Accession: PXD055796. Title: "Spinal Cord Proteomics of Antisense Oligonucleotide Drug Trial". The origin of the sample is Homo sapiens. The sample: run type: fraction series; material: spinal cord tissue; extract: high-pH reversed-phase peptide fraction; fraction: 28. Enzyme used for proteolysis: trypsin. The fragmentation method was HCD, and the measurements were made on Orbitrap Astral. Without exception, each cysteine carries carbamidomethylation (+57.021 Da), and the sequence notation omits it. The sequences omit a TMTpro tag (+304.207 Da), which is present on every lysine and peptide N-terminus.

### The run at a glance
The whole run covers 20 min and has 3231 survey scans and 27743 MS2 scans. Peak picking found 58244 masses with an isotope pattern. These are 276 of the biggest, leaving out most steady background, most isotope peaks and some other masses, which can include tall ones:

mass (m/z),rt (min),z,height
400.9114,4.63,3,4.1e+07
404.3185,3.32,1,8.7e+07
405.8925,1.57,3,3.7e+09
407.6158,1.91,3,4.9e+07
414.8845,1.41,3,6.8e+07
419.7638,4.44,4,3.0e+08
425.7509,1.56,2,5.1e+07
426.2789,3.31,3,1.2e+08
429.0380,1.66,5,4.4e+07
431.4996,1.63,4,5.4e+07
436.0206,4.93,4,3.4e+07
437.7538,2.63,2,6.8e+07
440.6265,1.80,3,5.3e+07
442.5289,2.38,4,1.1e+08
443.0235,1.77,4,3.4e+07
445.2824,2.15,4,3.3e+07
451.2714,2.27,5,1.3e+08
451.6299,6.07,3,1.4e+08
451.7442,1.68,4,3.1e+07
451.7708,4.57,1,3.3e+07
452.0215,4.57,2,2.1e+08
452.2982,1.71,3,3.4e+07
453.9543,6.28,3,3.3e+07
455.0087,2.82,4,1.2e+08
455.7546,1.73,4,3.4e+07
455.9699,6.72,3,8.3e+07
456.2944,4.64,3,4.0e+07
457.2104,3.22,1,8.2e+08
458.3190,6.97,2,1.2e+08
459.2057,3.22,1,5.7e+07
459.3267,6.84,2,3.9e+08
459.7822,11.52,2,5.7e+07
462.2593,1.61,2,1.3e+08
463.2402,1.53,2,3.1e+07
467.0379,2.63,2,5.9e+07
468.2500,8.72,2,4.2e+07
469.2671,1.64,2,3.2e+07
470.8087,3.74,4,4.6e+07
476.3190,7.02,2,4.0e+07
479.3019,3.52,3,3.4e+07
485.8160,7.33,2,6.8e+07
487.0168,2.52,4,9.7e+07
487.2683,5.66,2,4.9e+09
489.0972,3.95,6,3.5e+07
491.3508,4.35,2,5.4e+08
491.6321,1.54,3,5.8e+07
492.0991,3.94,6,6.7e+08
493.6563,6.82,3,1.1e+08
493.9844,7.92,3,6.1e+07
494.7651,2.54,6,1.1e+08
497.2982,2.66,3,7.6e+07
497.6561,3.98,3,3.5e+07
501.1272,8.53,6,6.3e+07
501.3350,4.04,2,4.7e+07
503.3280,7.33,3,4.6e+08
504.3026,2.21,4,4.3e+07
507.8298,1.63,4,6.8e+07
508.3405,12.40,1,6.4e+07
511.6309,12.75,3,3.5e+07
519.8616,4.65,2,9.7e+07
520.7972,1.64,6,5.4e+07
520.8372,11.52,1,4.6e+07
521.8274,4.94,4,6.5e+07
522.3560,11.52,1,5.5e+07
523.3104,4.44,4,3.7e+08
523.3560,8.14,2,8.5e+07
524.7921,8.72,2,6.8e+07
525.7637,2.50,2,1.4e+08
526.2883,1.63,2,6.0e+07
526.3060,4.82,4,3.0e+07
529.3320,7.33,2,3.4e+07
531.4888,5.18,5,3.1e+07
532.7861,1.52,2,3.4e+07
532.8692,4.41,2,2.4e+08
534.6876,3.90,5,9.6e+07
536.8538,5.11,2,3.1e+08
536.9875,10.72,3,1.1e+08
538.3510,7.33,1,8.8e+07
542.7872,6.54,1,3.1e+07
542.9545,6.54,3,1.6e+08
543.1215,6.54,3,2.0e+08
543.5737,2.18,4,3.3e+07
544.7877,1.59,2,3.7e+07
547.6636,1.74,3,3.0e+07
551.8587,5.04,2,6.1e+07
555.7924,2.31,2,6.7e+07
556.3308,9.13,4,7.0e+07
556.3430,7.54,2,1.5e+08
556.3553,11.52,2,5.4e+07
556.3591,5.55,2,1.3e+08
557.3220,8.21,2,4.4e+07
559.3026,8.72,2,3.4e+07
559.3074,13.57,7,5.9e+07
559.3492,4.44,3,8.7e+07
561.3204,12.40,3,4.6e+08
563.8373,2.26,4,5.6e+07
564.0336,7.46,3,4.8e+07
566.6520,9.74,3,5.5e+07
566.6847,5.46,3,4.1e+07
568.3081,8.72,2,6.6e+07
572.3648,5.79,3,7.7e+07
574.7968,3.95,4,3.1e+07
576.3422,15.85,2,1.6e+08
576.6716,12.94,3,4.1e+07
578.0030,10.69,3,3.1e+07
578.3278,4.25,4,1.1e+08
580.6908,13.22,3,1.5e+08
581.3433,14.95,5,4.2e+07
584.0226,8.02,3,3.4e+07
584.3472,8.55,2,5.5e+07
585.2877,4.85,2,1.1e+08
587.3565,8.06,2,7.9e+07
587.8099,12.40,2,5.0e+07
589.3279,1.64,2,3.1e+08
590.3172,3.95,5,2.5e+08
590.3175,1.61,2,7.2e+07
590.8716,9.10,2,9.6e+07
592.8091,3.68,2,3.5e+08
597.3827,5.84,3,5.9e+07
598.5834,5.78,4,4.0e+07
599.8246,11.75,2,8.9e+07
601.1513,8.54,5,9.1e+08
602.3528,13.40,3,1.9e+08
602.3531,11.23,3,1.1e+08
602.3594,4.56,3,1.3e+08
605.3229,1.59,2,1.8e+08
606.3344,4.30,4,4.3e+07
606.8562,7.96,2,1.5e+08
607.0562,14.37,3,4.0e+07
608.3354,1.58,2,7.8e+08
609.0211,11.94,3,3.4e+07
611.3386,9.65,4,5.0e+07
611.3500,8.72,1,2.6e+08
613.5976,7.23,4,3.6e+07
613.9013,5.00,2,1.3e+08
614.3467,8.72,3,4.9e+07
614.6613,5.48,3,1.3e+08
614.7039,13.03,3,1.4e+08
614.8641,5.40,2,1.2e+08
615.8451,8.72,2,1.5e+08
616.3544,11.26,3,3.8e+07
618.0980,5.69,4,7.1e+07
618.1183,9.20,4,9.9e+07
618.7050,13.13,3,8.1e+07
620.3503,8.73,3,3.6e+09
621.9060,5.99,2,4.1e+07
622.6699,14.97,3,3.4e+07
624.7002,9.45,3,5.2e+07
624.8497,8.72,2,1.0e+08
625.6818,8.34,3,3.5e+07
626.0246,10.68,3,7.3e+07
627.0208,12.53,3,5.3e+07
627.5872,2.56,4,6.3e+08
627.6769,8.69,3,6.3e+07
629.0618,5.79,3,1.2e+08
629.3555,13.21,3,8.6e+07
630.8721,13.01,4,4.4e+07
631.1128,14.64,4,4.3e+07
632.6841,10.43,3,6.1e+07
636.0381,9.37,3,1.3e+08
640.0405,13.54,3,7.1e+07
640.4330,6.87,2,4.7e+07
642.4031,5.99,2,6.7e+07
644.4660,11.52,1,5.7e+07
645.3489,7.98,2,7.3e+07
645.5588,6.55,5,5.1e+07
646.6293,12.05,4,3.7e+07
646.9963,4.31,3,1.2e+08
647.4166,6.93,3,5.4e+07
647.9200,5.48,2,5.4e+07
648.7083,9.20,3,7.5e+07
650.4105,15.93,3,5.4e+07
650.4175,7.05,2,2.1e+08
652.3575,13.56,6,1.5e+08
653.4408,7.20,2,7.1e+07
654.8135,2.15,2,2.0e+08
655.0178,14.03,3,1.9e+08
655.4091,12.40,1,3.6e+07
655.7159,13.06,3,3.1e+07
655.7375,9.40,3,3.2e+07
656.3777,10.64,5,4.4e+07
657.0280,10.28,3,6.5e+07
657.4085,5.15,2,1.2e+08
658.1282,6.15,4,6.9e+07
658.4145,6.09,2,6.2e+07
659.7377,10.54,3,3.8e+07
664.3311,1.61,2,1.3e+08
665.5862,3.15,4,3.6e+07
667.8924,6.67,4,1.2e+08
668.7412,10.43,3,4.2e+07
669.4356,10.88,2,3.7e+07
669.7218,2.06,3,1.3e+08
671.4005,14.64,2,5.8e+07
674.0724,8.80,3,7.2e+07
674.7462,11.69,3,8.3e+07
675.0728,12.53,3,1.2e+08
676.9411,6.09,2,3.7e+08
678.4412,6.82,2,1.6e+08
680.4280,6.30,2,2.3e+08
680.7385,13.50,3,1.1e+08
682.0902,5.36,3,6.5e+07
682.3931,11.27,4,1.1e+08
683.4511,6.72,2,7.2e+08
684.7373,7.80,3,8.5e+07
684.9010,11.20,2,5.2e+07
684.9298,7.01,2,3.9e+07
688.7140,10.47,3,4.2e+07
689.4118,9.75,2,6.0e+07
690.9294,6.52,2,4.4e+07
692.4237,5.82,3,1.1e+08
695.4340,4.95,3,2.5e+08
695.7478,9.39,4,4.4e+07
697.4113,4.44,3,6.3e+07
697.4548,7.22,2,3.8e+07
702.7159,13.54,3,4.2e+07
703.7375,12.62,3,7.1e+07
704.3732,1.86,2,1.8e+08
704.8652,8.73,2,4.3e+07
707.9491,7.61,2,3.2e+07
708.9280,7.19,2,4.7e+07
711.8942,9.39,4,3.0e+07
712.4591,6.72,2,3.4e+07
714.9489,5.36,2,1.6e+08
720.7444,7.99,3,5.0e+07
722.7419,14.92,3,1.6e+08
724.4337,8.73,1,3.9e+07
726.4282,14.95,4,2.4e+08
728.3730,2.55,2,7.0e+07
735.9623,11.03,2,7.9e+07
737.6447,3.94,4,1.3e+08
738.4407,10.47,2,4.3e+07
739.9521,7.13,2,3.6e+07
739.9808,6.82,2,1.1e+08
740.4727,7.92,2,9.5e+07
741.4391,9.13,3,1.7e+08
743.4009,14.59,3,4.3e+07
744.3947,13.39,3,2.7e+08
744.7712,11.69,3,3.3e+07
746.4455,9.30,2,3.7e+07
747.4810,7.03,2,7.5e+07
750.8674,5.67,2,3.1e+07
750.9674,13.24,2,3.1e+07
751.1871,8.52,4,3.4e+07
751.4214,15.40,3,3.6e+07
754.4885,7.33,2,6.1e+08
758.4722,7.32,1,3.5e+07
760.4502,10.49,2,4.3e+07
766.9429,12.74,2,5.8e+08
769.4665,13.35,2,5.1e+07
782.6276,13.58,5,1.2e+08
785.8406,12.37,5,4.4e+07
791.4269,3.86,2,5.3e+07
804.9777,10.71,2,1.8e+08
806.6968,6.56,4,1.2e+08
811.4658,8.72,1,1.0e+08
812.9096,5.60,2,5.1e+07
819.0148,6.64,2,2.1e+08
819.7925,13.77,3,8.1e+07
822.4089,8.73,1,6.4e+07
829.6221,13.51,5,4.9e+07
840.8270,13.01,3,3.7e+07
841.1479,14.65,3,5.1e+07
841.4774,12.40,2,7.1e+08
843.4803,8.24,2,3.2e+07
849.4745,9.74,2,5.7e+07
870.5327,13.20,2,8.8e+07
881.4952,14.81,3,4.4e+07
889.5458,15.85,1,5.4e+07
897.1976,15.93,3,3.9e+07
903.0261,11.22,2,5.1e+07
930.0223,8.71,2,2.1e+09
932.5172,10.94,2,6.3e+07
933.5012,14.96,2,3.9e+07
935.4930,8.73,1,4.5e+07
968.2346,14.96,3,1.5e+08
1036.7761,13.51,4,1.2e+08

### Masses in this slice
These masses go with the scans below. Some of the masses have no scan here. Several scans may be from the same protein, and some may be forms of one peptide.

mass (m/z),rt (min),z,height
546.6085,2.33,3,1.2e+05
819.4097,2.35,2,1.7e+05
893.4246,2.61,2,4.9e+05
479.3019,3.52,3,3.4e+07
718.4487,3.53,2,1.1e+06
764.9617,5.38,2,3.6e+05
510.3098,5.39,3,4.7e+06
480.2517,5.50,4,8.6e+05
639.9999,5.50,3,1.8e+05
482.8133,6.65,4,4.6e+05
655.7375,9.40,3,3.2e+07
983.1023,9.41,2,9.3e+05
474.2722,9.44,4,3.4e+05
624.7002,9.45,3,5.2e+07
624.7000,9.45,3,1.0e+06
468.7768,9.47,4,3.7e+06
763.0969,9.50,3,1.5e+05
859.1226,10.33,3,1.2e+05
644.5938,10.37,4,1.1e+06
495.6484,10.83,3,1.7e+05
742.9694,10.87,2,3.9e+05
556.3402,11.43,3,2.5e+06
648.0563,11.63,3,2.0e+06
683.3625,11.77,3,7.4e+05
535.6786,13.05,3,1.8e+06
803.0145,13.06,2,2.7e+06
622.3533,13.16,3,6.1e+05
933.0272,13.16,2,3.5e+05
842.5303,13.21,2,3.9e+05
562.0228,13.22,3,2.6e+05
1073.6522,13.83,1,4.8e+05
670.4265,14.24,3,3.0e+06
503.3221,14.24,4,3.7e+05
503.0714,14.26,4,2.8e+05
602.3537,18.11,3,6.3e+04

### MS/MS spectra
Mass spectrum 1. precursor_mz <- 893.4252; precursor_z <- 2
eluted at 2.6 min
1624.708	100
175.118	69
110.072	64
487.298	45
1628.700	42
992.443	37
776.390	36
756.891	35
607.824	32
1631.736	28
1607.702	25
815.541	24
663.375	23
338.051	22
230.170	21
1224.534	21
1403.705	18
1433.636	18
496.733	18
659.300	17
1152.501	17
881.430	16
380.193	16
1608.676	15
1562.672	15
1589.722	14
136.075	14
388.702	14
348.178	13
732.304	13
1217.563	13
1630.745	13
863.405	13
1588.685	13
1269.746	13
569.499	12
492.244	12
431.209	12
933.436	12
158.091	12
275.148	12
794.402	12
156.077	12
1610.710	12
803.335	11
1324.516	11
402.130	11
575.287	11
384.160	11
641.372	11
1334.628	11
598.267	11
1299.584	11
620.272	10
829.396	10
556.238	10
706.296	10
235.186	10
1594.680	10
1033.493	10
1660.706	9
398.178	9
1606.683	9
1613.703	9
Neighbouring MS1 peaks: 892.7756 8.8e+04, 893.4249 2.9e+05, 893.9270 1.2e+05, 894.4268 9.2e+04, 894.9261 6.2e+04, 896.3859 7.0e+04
Fragment annotation:
y1 +R	175.118
y5	487.298
y9	992.443
y9^2+	496.733
y11 +TM	1224.534
b3 +EQT	663.375
b4 +M	794.402
b5 +S	881.430
y1-NH3	158.091
b4-H2O	776.390
b7-H2O	1152.501
b12-NH3	1594.680
Call: EQTMSECEAGALR, almost certain, 99%
Source protein: Complement component C7 (C7, P10643)

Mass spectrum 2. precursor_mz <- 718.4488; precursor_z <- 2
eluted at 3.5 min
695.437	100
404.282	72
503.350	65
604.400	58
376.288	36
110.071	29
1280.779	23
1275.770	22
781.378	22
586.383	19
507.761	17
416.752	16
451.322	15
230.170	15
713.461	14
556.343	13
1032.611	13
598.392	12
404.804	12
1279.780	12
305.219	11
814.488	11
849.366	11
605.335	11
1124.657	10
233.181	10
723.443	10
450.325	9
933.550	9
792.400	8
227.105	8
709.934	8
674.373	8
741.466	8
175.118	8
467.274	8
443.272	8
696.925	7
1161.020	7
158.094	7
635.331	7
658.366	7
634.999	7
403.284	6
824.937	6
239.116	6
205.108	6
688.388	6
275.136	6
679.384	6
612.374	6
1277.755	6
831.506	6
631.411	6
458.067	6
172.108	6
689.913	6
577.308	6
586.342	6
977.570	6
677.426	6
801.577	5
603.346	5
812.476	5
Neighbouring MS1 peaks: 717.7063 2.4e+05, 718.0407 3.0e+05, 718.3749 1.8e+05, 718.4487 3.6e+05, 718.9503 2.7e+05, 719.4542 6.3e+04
Fragment annotation:
y1 +K	451.322
y2 +F	598.392
y3 +P	695.437
y4^2+ +H	416.752
y5 +T	933.550
y5^2+	467.274
y6 +V	1032.611
b1 +V	404.282
b2 +V	503.350
b3 +T	604.400
b4 +H	741.466
y3-H2O	677.426
y4-H2O	814.488
b3-H2O	586.383
b4-H2O	723.443
a1	376.288
a4	713.461
precursor-NH3^2+	709.934
int. TH	239.116
imm(H)	110.071
Call: VVTHPFK, almost certain, 99%
Source protein: NADPH oxidase 2 (CYBB, P04839)

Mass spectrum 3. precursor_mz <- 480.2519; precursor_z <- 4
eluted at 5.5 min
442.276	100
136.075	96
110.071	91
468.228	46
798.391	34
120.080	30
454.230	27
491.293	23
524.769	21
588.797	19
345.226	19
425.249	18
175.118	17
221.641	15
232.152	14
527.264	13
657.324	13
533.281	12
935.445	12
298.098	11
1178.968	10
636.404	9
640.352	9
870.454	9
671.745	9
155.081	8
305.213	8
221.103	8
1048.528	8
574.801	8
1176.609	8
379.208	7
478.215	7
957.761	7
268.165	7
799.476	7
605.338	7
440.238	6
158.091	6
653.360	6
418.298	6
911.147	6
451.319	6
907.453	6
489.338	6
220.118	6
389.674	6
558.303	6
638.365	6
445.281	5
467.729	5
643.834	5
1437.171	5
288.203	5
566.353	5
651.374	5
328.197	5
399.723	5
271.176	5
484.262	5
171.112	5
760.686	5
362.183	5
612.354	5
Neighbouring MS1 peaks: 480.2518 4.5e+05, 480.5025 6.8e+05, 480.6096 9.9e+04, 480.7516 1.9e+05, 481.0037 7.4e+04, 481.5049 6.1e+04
Fragment annotation:
y1 +R	175.118
y2 +I	288.203
y3 +G	345.226
y4 +P	442.276
y4^2+	221.641
y5 +Y	605.338
y7 +QH	870.454
b1 +W	491.293
b2 +F	638.365
b3 +C	798.391
b4 +H	935.445
b4^2+	468.228
b5 +I	1048.528
b5^2+	524.769
b6^2+ +Q	588.797
b7^2+ +H	657.324
y1-NH3	158.091
y2-NH3	271.176
y3-NH3	328.197
y4-NH3	425.249
a4	907.453
int. PG	155.081
int. GI	171.112
int. PGI	268.165
int. CH	298.098
int. HIQ	379.208
imm(H)	110.071
imm(F)	120.080
imm(Y)	136.075
cleaved tag	305.213
Call: WFCHIQHYPGIR, almost certain, 99%
Source protein: Eukaryotic translation elongation factor 1 epsilon-1 (EEF1E1, O43324)
Probably mixed in: IAFYLSHQR (3+), giving y3 440.238, b2 489.338, y4 527.264, b3 636.404, y5 640.352

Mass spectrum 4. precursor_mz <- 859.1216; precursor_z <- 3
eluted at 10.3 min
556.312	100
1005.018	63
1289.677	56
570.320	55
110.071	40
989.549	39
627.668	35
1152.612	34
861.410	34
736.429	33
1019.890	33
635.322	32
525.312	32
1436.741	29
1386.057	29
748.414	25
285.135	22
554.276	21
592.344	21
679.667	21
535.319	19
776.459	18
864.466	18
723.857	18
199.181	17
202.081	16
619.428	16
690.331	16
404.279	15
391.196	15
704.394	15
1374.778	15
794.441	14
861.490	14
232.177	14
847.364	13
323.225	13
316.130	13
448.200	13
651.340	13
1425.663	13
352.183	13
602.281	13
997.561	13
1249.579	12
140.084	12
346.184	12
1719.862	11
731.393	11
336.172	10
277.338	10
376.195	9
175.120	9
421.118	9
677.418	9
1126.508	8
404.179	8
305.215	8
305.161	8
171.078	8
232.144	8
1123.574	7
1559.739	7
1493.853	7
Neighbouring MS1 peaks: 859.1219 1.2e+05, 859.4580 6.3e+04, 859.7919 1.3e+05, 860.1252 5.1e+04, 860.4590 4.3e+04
Fragment annotation:
y1 +R	175.120
y5	635.322
y6 +L	748.414
y7 +I	861.490
y8 +Q	989.549
y9 +Y	1152.612
y10 +H	1289.677
y11 +F	1436.741
b1 +V	404.279
b2 +M	535.319
b3 +G	592.344
b5 +LA	776.459
b8^2+ +PEH	570.320
y2-NH3	305.161
y3-NH3	376.195
y6-NH3	731.393
imm(H)	110.071
cleaved tag	305.215
Call: VMGLAPEHFHYQILNQAFR, almost certain, 99%
Source protein: Haloacid dehalogenase-like hydrolase domain-containing protein 2 (HDHD2, Q9H0R4)

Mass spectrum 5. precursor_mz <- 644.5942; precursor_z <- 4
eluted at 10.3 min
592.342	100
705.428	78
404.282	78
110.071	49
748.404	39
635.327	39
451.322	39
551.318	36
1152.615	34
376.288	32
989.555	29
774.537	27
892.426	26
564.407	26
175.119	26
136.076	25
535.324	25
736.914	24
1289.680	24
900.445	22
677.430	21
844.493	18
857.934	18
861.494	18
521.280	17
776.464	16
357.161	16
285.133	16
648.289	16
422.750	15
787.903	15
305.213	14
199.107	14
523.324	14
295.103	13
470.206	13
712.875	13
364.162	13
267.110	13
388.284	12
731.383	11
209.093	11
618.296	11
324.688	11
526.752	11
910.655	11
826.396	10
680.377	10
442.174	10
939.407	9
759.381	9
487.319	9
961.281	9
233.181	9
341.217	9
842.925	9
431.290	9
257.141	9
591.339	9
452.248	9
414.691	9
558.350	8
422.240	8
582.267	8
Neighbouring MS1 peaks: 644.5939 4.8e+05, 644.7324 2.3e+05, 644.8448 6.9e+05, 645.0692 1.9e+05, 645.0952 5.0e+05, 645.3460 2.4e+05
The same neutral mass as scan 4, at another charge and at about the same time. Recurring here: that scan's b5, y1, y5, y6, y7, y8, y9 and y10.
Fragment annotation:
y1 +R	175.119
y4 +QAF	521.280
y5 +N	635.327
y6 +L	748.404
y7 +I	861.494
y8 +Q	989.555
y9 +Y	1152.615
y10 +H	1289.680
y14^2+	900.445
b1 +V	404.282
b2 +M	535.324
b3 +G	592.342
b4 +L	705.428
b5 +A	776.464
b12^2+	857.934
y5-NH3	618.296
y6-NH3	731.383
y13-H2O^2+	842.925
a1	376.288
a4	677.430
int. HF-CO	257.141
int. EH	267.110
int. HF	285.133
int. ILN	341.217
int. PEH	364.162
int. PEHFH	648.289
imm(H)	110.071
imm(Y)	136.076
cleaved tag	305.213
Call: VMGLAPEHFHYQILNQAFR, almost certain, 99%
Source protein: Haloacid dehalogenase-like hydrolase domain-containing protein 2 (HDHD2, Q9H0R4)

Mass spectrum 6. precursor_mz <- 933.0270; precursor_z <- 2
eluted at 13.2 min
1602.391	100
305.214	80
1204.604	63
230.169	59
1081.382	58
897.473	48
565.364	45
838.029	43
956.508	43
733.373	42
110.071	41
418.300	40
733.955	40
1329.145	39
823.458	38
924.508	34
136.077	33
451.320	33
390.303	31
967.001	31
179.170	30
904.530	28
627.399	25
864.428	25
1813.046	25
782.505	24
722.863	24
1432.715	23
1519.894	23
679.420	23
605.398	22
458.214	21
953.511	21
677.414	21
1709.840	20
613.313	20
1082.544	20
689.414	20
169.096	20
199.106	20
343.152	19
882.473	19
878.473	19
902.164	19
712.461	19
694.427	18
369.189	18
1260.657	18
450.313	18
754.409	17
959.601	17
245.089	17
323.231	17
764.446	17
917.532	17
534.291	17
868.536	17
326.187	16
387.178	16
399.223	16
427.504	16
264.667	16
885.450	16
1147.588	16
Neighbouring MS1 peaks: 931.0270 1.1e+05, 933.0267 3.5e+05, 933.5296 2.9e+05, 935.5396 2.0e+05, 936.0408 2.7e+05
Fragment annotation:
y1 +K	451.320
y4 +AFI	782.505
b1 +L	418.300
b2 +F	565.364
b3 +N	679.420
b5 +GS	823.458
a1	390.303
precursor-NH3^2+	924.508
cleaved tag	305.214
Call: LFNGSMEAFIK, highly likely, 90%
Source protein: SLIT-ROBO Rho GTPase-activating protein 3 (SRGAP3, O43295)

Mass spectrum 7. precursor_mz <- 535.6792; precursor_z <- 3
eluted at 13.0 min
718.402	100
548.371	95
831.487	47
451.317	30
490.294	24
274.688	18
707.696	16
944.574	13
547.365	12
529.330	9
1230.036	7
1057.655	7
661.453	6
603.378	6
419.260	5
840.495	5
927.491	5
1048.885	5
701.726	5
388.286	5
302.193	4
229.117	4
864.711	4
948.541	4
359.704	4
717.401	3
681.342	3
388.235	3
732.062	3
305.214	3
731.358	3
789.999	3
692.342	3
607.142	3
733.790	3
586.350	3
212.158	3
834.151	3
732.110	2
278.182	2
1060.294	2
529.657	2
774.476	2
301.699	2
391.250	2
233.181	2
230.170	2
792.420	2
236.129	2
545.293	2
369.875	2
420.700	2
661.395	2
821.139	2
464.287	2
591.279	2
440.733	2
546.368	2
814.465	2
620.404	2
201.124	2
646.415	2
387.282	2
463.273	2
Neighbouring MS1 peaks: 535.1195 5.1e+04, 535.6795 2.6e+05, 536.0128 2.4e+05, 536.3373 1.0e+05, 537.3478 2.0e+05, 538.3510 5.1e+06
Fragment annotation:
y1 +K	451.317
y2 +P	548.371
y2^2+	274.688
y3 +L	661.453
b1 +N	419.260
b2 +A	490.294
b3 +L	603.378
b4 +D	718.402
b5 +L	831.487
b6 +L	944.574
b7 +L	1057.655
b3-NH3	586.350
b5-NH3	814.465
int. LD-CO	201.124
int. LD	229.117
cleaved tag	305.214
Call: NALDLLLPK, almost certain, 99%
Source protein: Adenylosuccinate lyase (ADSL, P30566)

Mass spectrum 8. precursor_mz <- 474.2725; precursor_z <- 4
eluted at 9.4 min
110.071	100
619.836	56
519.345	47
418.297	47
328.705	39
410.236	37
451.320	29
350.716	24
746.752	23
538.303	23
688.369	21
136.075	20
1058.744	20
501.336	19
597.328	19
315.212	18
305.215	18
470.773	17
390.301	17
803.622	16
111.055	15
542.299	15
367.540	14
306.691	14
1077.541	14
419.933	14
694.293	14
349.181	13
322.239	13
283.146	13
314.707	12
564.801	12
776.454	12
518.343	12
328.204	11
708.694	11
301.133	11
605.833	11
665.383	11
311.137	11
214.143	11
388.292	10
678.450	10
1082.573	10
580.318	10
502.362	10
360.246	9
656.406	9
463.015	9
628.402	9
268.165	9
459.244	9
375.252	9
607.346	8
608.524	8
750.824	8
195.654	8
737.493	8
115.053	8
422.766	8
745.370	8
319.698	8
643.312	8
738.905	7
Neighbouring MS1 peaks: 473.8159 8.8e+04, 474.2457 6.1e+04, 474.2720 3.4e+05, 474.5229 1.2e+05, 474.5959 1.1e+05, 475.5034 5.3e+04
Fragment annotation:
y1 +K	451.320
y3 +LN	678.450
y6^2+ +FID(na)	538.303
y7^2+ +Y	619.836
y8^2+ +H	688.369
y8^3+	459.244
y9^2+ +T	738.905
b1 +I	418.297
b2 +T	519.345
b3 +H	656.406
b3^2+	328.705
b4^2+ +Y	410.236
b2-H2O	501.336
b3-H2O^2+	319.698
a1	390.301
a3	628.402
int. YF	311.137
imm(H)	110.071
imm(Y)	136.075
cleaved tag	305.215
Call: ITHYFIDLNK, carrying a sodium ion in place of a proton (+21.982 Da) at an undetermined site, highly likely, 90%
Source protein: Phytanoyl-CoA hydroxylase-interacting protein-like (PHYHIPL, Q96FC7)

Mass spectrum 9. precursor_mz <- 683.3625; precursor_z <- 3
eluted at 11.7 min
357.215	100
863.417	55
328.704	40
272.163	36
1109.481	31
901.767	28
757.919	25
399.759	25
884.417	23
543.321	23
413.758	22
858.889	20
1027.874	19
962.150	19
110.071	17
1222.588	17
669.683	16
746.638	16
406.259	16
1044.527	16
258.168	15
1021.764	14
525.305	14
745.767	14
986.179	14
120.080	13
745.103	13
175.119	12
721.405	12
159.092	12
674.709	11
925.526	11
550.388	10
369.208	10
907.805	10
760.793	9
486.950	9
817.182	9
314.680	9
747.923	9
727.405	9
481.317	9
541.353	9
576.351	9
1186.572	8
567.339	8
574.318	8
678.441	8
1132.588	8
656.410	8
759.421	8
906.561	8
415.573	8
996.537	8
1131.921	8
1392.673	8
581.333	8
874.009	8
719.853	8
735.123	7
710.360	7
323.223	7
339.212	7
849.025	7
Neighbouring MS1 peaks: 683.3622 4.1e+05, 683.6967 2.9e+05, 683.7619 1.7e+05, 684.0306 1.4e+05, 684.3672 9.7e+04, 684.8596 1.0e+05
Fragment annotation:
y1 +R	175.119
y7	863.417
y9 +MD	1109.481
y10 +I	1222.588
y12 +GL	1392.673
b1 +T	406.259
b2 +H	543.321
b2^2+	272.163
b3 +L	656.410
b3^2+	328.704
b4^2+ +G	357.215
b5^2+ +L	413.758
b2-H2O	525.305
imm(H)	110.071
imm(W)	159.092
Call: THLGLIMDGWNSMIR, almost certain, 99%
Source protein: Phosphatidylinositol-3-phosphatase SAC1 (SACM1L, Q9NTJ5)

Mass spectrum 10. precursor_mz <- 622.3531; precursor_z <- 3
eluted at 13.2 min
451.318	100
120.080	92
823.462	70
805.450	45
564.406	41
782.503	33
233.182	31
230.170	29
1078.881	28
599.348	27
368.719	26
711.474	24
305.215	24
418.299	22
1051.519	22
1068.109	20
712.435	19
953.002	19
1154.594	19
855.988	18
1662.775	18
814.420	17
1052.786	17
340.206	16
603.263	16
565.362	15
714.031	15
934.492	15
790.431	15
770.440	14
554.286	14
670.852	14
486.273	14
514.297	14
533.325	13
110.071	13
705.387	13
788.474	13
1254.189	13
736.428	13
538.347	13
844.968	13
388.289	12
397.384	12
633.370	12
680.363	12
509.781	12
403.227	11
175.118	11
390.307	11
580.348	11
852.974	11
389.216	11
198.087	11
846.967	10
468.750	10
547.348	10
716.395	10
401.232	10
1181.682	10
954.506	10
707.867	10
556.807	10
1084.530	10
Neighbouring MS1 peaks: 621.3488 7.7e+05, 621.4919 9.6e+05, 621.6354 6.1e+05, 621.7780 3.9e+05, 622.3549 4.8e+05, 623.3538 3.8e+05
Same neutral mass as scan 6, in a different charge state and at about the same time. Recurring here: scan 6's b1, b2, b5, y1 and y4.
Fragment annotation:
y1 +K	451.318
y2 +I	564.406
y3 +F	711.474
y4 +A	782.503
b1 +L	418.299
b2 +F	565.362
b4 +NG	736.428
b5 +S	823.462
b6 +M	954.506
b8 +EA	1154.594
y7-NH3^2+	556.807
b2-H2O	547.348
b5-H2O	805.450
a1	390.307
imm(F)	120.080
cleaved tag	305.215
Call: LFNGSMEAFIK, almost certain, 99%
Source protein: SLIT-ROBO Rho GTPase-activating protein 3 (SRGAP3, O43295)

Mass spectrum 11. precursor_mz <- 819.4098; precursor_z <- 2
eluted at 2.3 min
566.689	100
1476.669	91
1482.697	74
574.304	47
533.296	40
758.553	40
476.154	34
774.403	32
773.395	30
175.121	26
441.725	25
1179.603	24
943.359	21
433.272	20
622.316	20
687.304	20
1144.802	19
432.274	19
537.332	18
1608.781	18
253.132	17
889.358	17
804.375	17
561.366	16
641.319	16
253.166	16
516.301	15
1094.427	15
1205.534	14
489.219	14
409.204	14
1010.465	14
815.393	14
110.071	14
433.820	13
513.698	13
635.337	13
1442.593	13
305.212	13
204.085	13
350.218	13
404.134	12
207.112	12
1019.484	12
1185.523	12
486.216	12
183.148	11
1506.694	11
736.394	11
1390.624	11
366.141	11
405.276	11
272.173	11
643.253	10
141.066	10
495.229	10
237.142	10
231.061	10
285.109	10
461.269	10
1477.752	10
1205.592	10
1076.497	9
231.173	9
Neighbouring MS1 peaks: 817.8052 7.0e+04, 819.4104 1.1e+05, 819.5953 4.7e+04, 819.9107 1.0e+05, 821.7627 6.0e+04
Fragment annotation:
y1 +R	175.121
y4 +MPI	516.301
y6 +QE	773.395
y9 +SSE	1076.497
y10 +E	1205.534
b1 +Q	433.272
a1	405.276
cleaved tag	305.212
Call: QESSEQEMPIR, highly likely, 90%
Source protein: Spectrin beta chain, non-erythrocytic 4 (SPTBN4, Q9H254)

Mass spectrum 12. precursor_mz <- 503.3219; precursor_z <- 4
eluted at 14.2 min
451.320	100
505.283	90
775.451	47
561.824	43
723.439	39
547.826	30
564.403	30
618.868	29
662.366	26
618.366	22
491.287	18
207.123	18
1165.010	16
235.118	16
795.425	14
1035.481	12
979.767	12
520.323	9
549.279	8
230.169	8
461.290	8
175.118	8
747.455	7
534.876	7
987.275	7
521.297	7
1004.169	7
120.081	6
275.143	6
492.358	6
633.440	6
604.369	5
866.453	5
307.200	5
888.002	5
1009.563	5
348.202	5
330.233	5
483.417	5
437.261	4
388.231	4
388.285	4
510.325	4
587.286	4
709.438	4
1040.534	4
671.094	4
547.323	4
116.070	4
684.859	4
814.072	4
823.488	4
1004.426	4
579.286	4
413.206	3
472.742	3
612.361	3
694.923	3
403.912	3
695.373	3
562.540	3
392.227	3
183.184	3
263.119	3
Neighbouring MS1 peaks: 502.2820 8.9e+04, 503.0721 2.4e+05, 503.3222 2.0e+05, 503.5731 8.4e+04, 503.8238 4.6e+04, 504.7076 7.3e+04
Fragment annotation:
y1 +K	451.320
y2 +L	564.403
b2 +DE	549.279
b3 +L	662.366
b4 +L	775.451
b6 +PH	1009.563
b6^2+	505.283
b7^2+ +I	561.824
b8^2+ +L	618.366
b10^2+ +PL	723.439
a2	521.297
a4	747.455
int. PH-CO	207.123
int. PH	235.118
int. LPH	348.202
b8^2+ 13C	618.868
Call: DELLPHILPLLK selected as M+1, almost certain, 99%
Source protein: Transportin-1 (TNPO1, Q92973)

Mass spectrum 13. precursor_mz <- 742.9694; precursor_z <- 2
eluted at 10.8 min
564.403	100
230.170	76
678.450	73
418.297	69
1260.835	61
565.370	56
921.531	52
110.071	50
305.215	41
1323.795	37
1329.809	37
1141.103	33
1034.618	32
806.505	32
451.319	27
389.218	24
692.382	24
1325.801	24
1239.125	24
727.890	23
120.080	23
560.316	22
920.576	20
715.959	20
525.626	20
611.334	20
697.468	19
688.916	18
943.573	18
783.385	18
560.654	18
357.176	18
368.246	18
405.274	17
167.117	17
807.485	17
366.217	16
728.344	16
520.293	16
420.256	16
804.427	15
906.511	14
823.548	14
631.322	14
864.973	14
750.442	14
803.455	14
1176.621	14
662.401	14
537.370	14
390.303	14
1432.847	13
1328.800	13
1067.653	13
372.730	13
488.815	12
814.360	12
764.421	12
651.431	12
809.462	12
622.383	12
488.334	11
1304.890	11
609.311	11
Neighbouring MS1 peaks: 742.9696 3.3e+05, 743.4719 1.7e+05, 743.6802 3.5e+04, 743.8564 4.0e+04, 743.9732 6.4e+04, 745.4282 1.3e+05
Fragment annotation:
y1 +K	451.319
y2 +I	564.403
y4 +QD	807.485
y5 +L	920.576
y6 +F	1067.653
b1 +I	418.297
b2 +F	565.370
b3 +L	678.450
b4 +Q	806.505
b5 +D	921.531
b6 +I	1034.618
y3-NH3	662.401
a1	390.303
a2	537.370
int. LQD	357.176
int. FLQ	389.218
imm(F)	120.080
cleaved tag	305.215
Call: IFLQDIK, almost certain, 99%
Source protein: Ferritin heavy chain (FTH1, P02794)

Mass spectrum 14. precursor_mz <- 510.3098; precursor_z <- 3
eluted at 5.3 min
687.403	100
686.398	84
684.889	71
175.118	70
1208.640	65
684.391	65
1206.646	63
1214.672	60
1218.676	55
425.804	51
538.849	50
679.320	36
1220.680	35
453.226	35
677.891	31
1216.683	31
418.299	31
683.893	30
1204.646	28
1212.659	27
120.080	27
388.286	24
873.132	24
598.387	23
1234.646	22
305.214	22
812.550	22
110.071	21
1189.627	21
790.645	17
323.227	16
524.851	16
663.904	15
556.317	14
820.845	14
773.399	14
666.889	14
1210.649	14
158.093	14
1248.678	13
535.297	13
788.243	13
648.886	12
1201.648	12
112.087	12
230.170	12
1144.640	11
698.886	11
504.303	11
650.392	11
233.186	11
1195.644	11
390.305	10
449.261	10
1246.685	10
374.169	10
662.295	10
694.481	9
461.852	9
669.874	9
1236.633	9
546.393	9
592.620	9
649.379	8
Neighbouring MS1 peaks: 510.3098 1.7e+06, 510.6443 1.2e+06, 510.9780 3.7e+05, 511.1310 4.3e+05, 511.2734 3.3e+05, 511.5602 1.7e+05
Fragment annotation:
y1 +R	175.118
y3 +FM	453.226
y5 +PE	679.320
y6^2+ +K	556.317
b1 +L	418.299
b2^2+ +K	425.804
b4^2+ +PE	538.849
y1-NH3	158.093
y5-NH3	662.295
a1	390.305
precursor-H2O^3+	504.303
int. PEF	374.169
imm(R-NH3)	112.087
imm(F)	120.080
cleaved tag	305.214
Call: LKPEFMR, highly likely, 95%
Source protein: 1-phosphatidylinositol 4,5-bisphosphate phosphodiesterase beta-1 (PLCB1, Q9NQ66) (or a close relative)

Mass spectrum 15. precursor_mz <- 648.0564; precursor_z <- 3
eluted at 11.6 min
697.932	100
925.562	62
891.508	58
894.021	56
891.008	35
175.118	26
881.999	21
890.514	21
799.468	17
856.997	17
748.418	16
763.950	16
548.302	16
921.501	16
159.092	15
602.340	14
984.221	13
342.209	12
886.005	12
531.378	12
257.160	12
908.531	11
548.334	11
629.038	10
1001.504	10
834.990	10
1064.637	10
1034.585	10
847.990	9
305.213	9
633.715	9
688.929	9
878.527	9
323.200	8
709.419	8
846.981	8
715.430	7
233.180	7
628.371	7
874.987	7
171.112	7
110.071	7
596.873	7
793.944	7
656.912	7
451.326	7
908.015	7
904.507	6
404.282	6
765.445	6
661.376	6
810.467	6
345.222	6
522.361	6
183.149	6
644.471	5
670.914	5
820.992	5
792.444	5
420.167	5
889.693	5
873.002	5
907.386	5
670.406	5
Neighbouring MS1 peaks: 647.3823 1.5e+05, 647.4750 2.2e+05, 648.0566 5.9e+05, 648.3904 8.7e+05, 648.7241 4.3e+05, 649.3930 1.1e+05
Fragment annotation:
y1 +R	175.118
y3 +AV	345.222
y5 +WA	602.340
y6 +I	715.430
y8 +PL	925.562
y12^2+	697.932
b2 +QD	548.302
b3 +L	661.376
b4 +S	748.418
b9^2+	670.914
b10^2+ +W	763.950
b11^2+ +A	799.468
b12^2+ +A	834.990
y2-NH3	257.160
y8-NH3	908.531
y9-NH3	1064.637
y12-H2O^2+	688.929
int. AV	171.112
imm(W)	159.092
cleaved tag	305.213
Call: QDLSLRPLIWAAVR, almost certain, 99%
Source protein: L-fucose kinase (FCSK, Q8N0W3)

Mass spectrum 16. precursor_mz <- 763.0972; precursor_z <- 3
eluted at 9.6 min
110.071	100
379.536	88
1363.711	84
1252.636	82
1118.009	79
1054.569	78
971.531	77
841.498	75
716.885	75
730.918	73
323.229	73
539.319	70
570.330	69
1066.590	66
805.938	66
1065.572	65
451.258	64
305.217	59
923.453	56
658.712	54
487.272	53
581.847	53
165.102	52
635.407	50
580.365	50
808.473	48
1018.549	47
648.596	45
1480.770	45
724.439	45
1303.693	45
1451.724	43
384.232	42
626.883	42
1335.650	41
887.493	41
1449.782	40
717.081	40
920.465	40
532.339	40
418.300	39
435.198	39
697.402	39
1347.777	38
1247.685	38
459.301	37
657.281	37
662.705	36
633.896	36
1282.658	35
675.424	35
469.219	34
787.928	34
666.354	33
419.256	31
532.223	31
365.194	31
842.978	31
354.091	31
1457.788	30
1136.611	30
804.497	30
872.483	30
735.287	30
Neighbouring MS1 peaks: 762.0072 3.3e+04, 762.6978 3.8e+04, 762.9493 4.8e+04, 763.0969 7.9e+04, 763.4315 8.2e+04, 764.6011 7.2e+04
Fragment annotation: no assignments
Call: unassigned

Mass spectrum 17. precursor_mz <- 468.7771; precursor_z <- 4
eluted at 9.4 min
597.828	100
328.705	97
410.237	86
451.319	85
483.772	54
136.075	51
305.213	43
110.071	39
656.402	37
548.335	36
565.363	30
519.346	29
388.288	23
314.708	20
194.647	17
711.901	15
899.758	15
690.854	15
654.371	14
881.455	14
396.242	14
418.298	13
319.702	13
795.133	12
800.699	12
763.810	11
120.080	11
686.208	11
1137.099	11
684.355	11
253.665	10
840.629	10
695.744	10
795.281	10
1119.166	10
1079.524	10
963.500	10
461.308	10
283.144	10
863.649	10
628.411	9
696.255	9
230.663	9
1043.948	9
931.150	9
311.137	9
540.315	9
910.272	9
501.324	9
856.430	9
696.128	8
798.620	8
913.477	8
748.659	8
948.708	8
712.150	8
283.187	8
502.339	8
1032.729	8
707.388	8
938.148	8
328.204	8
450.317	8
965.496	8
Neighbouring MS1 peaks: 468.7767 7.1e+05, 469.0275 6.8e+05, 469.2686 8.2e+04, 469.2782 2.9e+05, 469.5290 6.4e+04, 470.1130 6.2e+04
Relative to scan 8, the neutral mass is about 21.98 Da lighter. Recurring here: scan 8's b1, b2, b3, b3^2+, b4^2+ and y1.
Fragment annotation:
y1 +K	451.319
y2 +N	565.363
y2^2+	283.187
b1 +I	418.298
b2 +T	519.346
b3 +H	656.402
b3^2+	328.705
b4^2+ +Y	410.237
b5^2+ +F	483.772
b6^2+ +I	540.315
b7^2+ +D	597.828
b8^2+ +L	654.371
y2-NH3	548.335
b3-H2O^2+	319.702
a3	628.411
int. YF-CO	283.144
int. YF	311.137
imm(H)	110.071
imm(F)	120.080
imm(Y)	136.075
cleaved tag	305.213
Call: ITHYFIDLNK, almost certain, 99%
Source protein: Phytanoyl-CoA hydroxylase-interacting protein-like (PHYHIPL, Q96FC7)

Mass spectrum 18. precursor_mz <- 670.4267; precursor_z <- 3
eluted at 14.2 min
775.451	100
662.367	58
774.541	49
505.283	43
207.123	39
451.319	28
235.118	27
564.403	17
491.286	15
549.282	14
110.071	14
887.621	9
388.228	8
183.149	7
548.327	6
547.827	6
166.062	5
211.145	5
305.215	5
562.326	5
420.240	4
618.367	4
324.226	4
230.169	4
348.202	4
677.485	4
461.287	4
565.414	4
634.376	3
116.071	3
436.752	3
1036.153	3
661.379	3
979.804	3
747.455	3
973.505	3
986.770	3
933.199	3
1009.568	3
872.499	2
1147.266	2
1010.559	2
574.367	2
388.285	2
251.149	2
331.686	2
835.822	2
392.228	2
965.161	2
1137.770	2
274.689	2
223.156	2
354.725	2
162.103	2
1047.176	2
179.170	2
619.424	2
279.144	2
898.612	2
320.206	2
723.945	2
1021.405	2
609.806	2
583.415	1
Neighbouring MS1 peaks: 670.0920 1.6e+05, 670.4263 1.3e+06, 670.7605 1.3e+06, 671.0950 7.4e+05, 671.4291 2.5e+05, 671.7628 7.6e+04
Fragment annotation:
y1 +K	451.319
y2 +L	564.403
y3 +L	677.485
y4 +P	774.541
y5 +L	887.621
y7 +HI	1137.770
b1 +D	420.240
b2 +E	549.282
b3 +L	662.367
b4 +L	775.451
b5 +P	872.499
b6 +H	1009.568
b6^2+	505.283
b8^2+ +IL	618.367
a3	634.376
a4	747.455
int. LP-CO	183.149
int. PH-CO	207.123
int. LP	211.145
int. HI-CO	223.156
int. PH	235.118
int. HI	251.149
int. LLP	324.226
int. LPH	348.202
int. LLPH	461.287
imm(H)	110.071
cleaved tag	305.215
Call: DELLPHILPLLK, almost certain, 99%
Source protein: Transportin-1 (TNPO1, Q92973)

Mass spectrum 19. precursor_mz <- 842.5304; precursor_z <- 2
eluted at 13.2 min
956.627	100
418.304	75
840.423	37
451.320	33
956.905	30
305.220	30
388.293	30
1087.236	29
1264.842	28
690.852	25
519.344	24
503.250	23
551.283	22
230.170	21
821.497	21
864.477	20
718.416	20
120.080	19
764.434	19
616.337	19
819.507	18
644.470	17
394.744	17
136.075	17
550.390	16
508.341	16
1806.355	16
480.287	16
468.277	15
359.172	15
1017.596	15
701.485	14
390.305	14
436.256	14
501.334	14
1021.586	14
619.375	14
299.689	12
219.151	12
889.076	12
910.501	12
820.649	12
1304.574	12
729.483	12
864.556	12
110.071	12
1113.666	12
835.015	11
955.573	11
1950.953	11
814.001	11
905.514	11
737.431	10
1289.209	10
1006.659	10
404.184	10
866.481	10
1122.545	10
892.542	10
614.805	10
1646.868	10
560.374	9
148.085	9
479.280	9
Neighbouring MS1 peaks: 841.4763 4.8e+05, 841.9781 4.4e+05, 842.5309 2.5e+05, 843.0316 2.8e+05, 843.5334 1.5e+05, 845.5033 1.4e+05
Fragment annotation:
y1 +K	451.320
y2 +V	550.390
y5 +YEL	955.573
b1 +L	418.304
b2 +T	519.344
b4 +PL	729.483
b5 +Y	892.542
b6 +E	1021.586
b2-H2O	501.334
a1	390.305
a4	701.485
a5	864.556
int. PLYE	503.250
int. PLYEL	616.337
imm(Y)	136.075
Call: LTPLYELVK, almost certain, 99%
Source protein: Complement component C7 (C7, P10643)

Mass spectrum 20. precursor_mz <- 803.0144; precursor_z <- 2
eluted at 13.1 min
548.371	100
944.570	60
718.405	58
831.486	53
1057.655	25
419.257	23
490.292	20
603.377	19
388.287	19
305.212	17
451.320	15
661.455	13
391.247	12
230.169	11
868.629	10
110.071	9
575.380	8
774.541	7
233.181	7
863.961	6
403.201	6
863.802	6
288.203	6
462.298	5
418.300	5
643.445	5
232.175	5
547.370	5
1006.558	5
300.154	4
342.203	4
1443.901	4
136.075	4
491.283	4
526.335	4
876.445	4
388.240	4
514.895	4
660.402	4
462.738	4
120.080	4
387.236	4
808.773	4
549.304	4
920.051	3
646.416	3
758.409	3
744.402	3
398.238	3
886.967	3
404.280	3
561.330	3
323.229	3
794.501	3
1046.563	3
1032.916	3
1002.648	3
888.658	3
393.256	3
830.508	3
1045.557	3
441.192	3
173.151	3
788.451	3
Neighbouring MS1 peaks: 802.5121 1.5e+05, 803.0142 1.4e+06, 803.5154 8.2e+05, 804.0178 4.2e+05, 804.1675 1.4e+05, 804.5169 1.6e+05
The same neutral mass as scan 7, in a different charge state and at about the same time. The peaks in common include scan 7's b3, b4, b5, b6, b7, y1, y2 and y3.
Fragment annotation:
y1 +K	451.320
y2 +P	548.371
y3 +L	661.455
y4 +L	774.541
y6 +DL	1002.648
b1 +N	419.257
b2 +A	490.292
b3 +L	603.377
b4 +D	718.405
b5 +L	831.486
b6 +L	944.570
b7 +L	1057.655
y3-H2O	643.445
a2	462.298
a3	575.380
precursor-NH3^2+	794.501
int. ALD	300.154
int. LDL	342.203
cleaved tag	305.212
Call: NALDLLLPK, almost certain, 99%
Source protein: Adenylosuccinate lyase (ADSL, P30566)

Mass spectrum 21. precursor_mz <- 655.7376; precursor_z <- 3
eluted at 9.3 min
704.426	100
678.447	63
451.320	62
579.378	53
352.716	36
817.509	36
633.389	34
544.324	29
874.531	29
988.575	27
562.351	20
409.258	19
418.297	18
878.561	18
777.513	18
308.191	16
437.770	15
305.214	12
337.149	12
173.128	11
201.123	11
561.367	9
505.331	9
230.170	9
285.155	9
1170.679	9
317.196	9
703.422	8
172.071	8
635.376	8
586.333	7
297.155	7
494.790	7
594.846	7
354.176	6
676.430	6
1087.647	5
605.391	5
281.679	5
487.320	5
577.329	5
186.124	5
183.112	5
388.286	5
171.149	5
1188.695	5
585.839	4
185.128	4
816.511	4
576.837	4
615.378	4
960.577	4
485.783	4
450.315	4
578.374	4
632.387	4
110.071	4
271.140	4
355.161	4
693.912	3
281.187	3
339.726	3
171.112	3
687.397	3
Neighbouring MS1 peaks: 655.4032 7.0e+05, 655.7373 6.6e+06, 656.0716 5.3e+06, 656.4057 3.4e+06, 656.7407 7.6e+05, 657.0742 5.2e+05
Fragment annotation:
y1 +K	451.320
y2 +Q	579.378
y3 +V	678.447
y3^2+	339.726
y4 +V	777.513
y5 +T	878.561
b1 +L	418.297
b2 +S	505.331
b3 +Q	633.389
b4 +A	704.426
b5 +L	817.509
b6 +G	874.531
b7 +N	988.575
b8 +V	1087.647
b9 +T	1188.695
y2-H2O	561.367
y2-NH3	562.351
y2-NH3^2+	281.679
b2-H2O	487.320
b3-H2O	615.378
b4-NH3	687.397
b9-H2O	1170.679
a3	605.391
a4	676.430
a7	960.577
int. LG	171.112
int. GN	172.071
int. VT-CO	173.128
int. VT-H2O	183.112
int. AL	185.128
int. VT	201.123
int. GNV	271.140
int. LGN	285.155
cleaved tag	305.214
Call: LSQALGNVTVVQK, almost certain, 99%
Source protein: ATP-dependent (S)-NAD(P)H-hydrate dehydratase (NAXD, Q8IW45)

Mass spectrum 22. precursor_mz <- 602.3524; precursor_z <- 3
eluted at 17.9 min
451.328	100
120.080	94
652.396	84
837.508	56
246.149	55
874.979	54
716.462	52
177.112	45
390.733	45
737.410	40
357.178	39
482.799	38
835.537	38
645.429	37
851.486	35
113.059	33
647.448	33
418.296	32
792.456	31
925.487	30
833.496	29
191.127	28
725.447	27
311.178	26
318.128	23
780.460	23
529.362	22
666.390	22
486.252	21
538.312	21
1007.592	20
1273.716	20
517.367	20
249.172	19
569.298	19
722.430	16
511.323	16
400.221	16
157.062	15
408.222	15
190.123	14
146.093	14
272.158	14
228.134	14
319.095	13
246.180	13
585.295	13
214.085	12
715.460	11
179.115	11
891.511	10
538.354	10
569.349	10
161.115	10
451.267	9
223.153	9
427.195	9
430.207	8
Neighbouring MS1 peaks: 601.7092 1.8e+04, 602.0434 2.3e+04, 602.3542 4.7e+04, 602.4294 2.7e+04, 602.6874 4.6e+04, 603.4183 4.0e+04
Fragment annotation: no assignments
Call: unknown

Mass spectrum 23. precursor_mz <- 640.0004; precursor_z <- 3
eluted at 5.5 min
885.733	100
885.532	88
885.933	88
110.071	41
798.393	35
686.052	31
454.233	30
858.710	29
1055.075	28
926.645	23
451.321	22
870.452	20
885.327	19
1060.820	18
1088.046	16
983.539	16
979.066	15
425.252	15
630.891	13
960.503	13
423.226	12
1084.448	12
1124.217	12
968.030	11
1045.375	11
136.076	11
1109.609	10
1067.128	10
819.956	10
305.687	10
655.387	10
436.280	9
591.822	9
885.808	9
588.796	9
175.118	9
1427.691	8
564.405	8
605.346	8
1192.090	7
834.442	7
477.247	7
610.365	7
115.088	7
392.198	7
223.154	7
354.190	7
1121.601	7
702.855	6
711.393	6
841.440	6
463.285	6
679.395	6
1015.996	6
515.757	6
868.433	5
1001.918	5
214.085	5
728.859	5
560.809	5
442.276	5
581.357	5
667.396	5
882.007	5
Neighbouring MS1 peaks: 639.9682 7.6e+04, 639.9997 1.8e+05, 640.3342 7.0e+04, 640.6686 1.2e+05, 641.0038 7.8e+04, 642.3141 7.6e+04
Same neutral mass as scan 3, at another charge and at about the same time. The peaks in common include that scan's b3, b6^2+, y1, y4, y5 and y7.
Fragment annotation:
y1 +R	175.118
y4 +PGI	442.276
y5 +Y	605.346
y7 +QH	870.452
y8 +I	983.539
y9^2+ +H	560.809
y11 +FC	1427.691
b3 +WFC	798.393
b6^2+ +HIQ	588.796
y4-NH3	425.252
b5-H2O^2+	515.757
a2	610.365
imm(H)	110.071
imm(Y)	136.076
Call: WFCHIQHYPGIR, almost certain, 99%
Source protein: Eukaryotic translation elongation factor 1 epsilon-1 (EEF1E1, O43324)

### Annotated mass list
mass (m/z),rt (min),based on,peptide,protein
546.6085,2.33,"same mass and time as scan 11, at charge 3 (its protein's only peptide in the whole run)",QESSEQEMPIR,SPTBN4 (rests on one peptide)
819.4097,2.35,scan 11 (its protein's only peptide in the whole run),QESSEQEMPIR,SPTBN4 (rests on one peptide)
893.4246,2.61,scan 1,EQTMSECEAGALR,C7
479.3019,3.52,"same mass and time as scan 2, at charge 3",VVTHPFK,CYBB
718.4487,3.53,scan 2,VVTHPFK,CYBB
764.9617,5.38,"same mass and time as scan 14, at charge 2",LKPEFMR,PLCB1 (or a close relative)
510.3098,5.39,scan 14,LKPEFMR,PLCB1 (or a close relative)
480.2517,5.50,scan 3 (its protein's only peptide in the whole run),WFCHIQHYPGIR,EEF1E1 (rests on one peptide)
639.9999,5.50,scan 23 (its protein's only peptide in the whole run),WFCHIQHYPGIR,EEF1E1 (rests on one peptide)
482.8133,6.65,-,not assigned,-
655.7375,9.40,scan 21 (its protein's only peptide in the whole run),LSQALGNVTVVQK,NAXD (rests on one peptide)
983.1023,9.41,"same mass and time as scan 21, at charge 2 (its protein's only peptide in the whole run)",LSQALGNVTVVQK,NAXD (rests on one peptide)
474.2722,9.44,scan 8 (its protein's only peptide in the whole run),"ITHYFIDLNK, carrying a sodium ion in place of a proton (+21.982 Da) at an undetermined site",PHYHIPL (rests on one peptide)
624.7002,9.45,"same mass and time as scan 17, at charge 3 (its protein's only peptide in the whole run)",ITHYFIDLNK,PHYHIPL (rests on one peptide)
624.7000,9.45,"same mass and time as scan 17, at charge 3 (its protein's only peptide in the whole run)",ITHYFIDLNK,PHYHIPL (rests on one peptide)
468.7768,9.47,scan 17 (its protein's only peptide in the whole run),ITHYFIDLNK,PHYHIPL (rests on one peptide)
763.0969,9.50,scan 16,not assigned,-
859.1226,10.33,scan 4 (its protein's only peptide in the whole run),VMGLAPEHFHYQILNQAFR,HDHD2 (rests on one peptide)
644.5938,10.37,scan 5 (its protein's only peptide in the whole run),VMGLAPEHFHYQILNQAFR,HDHD2 (rests on one peptide)
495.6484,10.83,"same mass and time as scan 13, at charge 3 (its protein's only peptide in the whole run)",IFLQDIK,FTH1 (rests on one peptide)
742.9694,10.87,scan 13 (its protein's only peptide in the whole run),IFLQDIK,FTH1 (rests on one peptide)
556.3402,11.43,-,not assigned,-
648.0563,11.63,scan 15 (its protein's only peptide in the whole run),QDLSLRPLIWAAVR,FCSK (rests on one peptide)
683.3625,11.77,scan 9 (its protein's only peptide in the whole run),THLGLIMDGWNSMIR,SACM1L (rests on one peptide)
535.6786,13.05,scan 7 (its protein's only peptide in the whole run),NALDLLLPK,ADSL (rests on one peptide)
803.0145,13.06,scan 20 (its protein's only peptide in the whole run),NALDLLLPK,ADSL (rests on one peptide)
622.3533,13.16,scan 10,LFNGSMEAFIK,SRGAP3
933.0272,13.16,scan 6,LFNGSMEAFIK,SRGAP3
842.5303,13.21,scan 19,LTPLYELVK,C7
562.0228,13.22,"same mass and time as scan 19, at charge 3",LTPLYELVK,C7
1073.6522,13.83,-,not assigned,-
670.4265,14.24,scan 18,DELLPHILPLLK,TNPO1
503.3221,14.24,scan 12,DELLPHILPLLK selected as M+1,TNPO1
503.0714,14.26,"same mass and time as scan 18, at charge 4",DELLPHILPLLK,TNPO1
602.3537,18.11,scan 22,not assigned,-

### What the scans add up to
- Scans 1 and 19: 2 peptides of Complement component C7 (C7, P10643). These scans cover residues 421-429 and 812-824 of its 843 residues.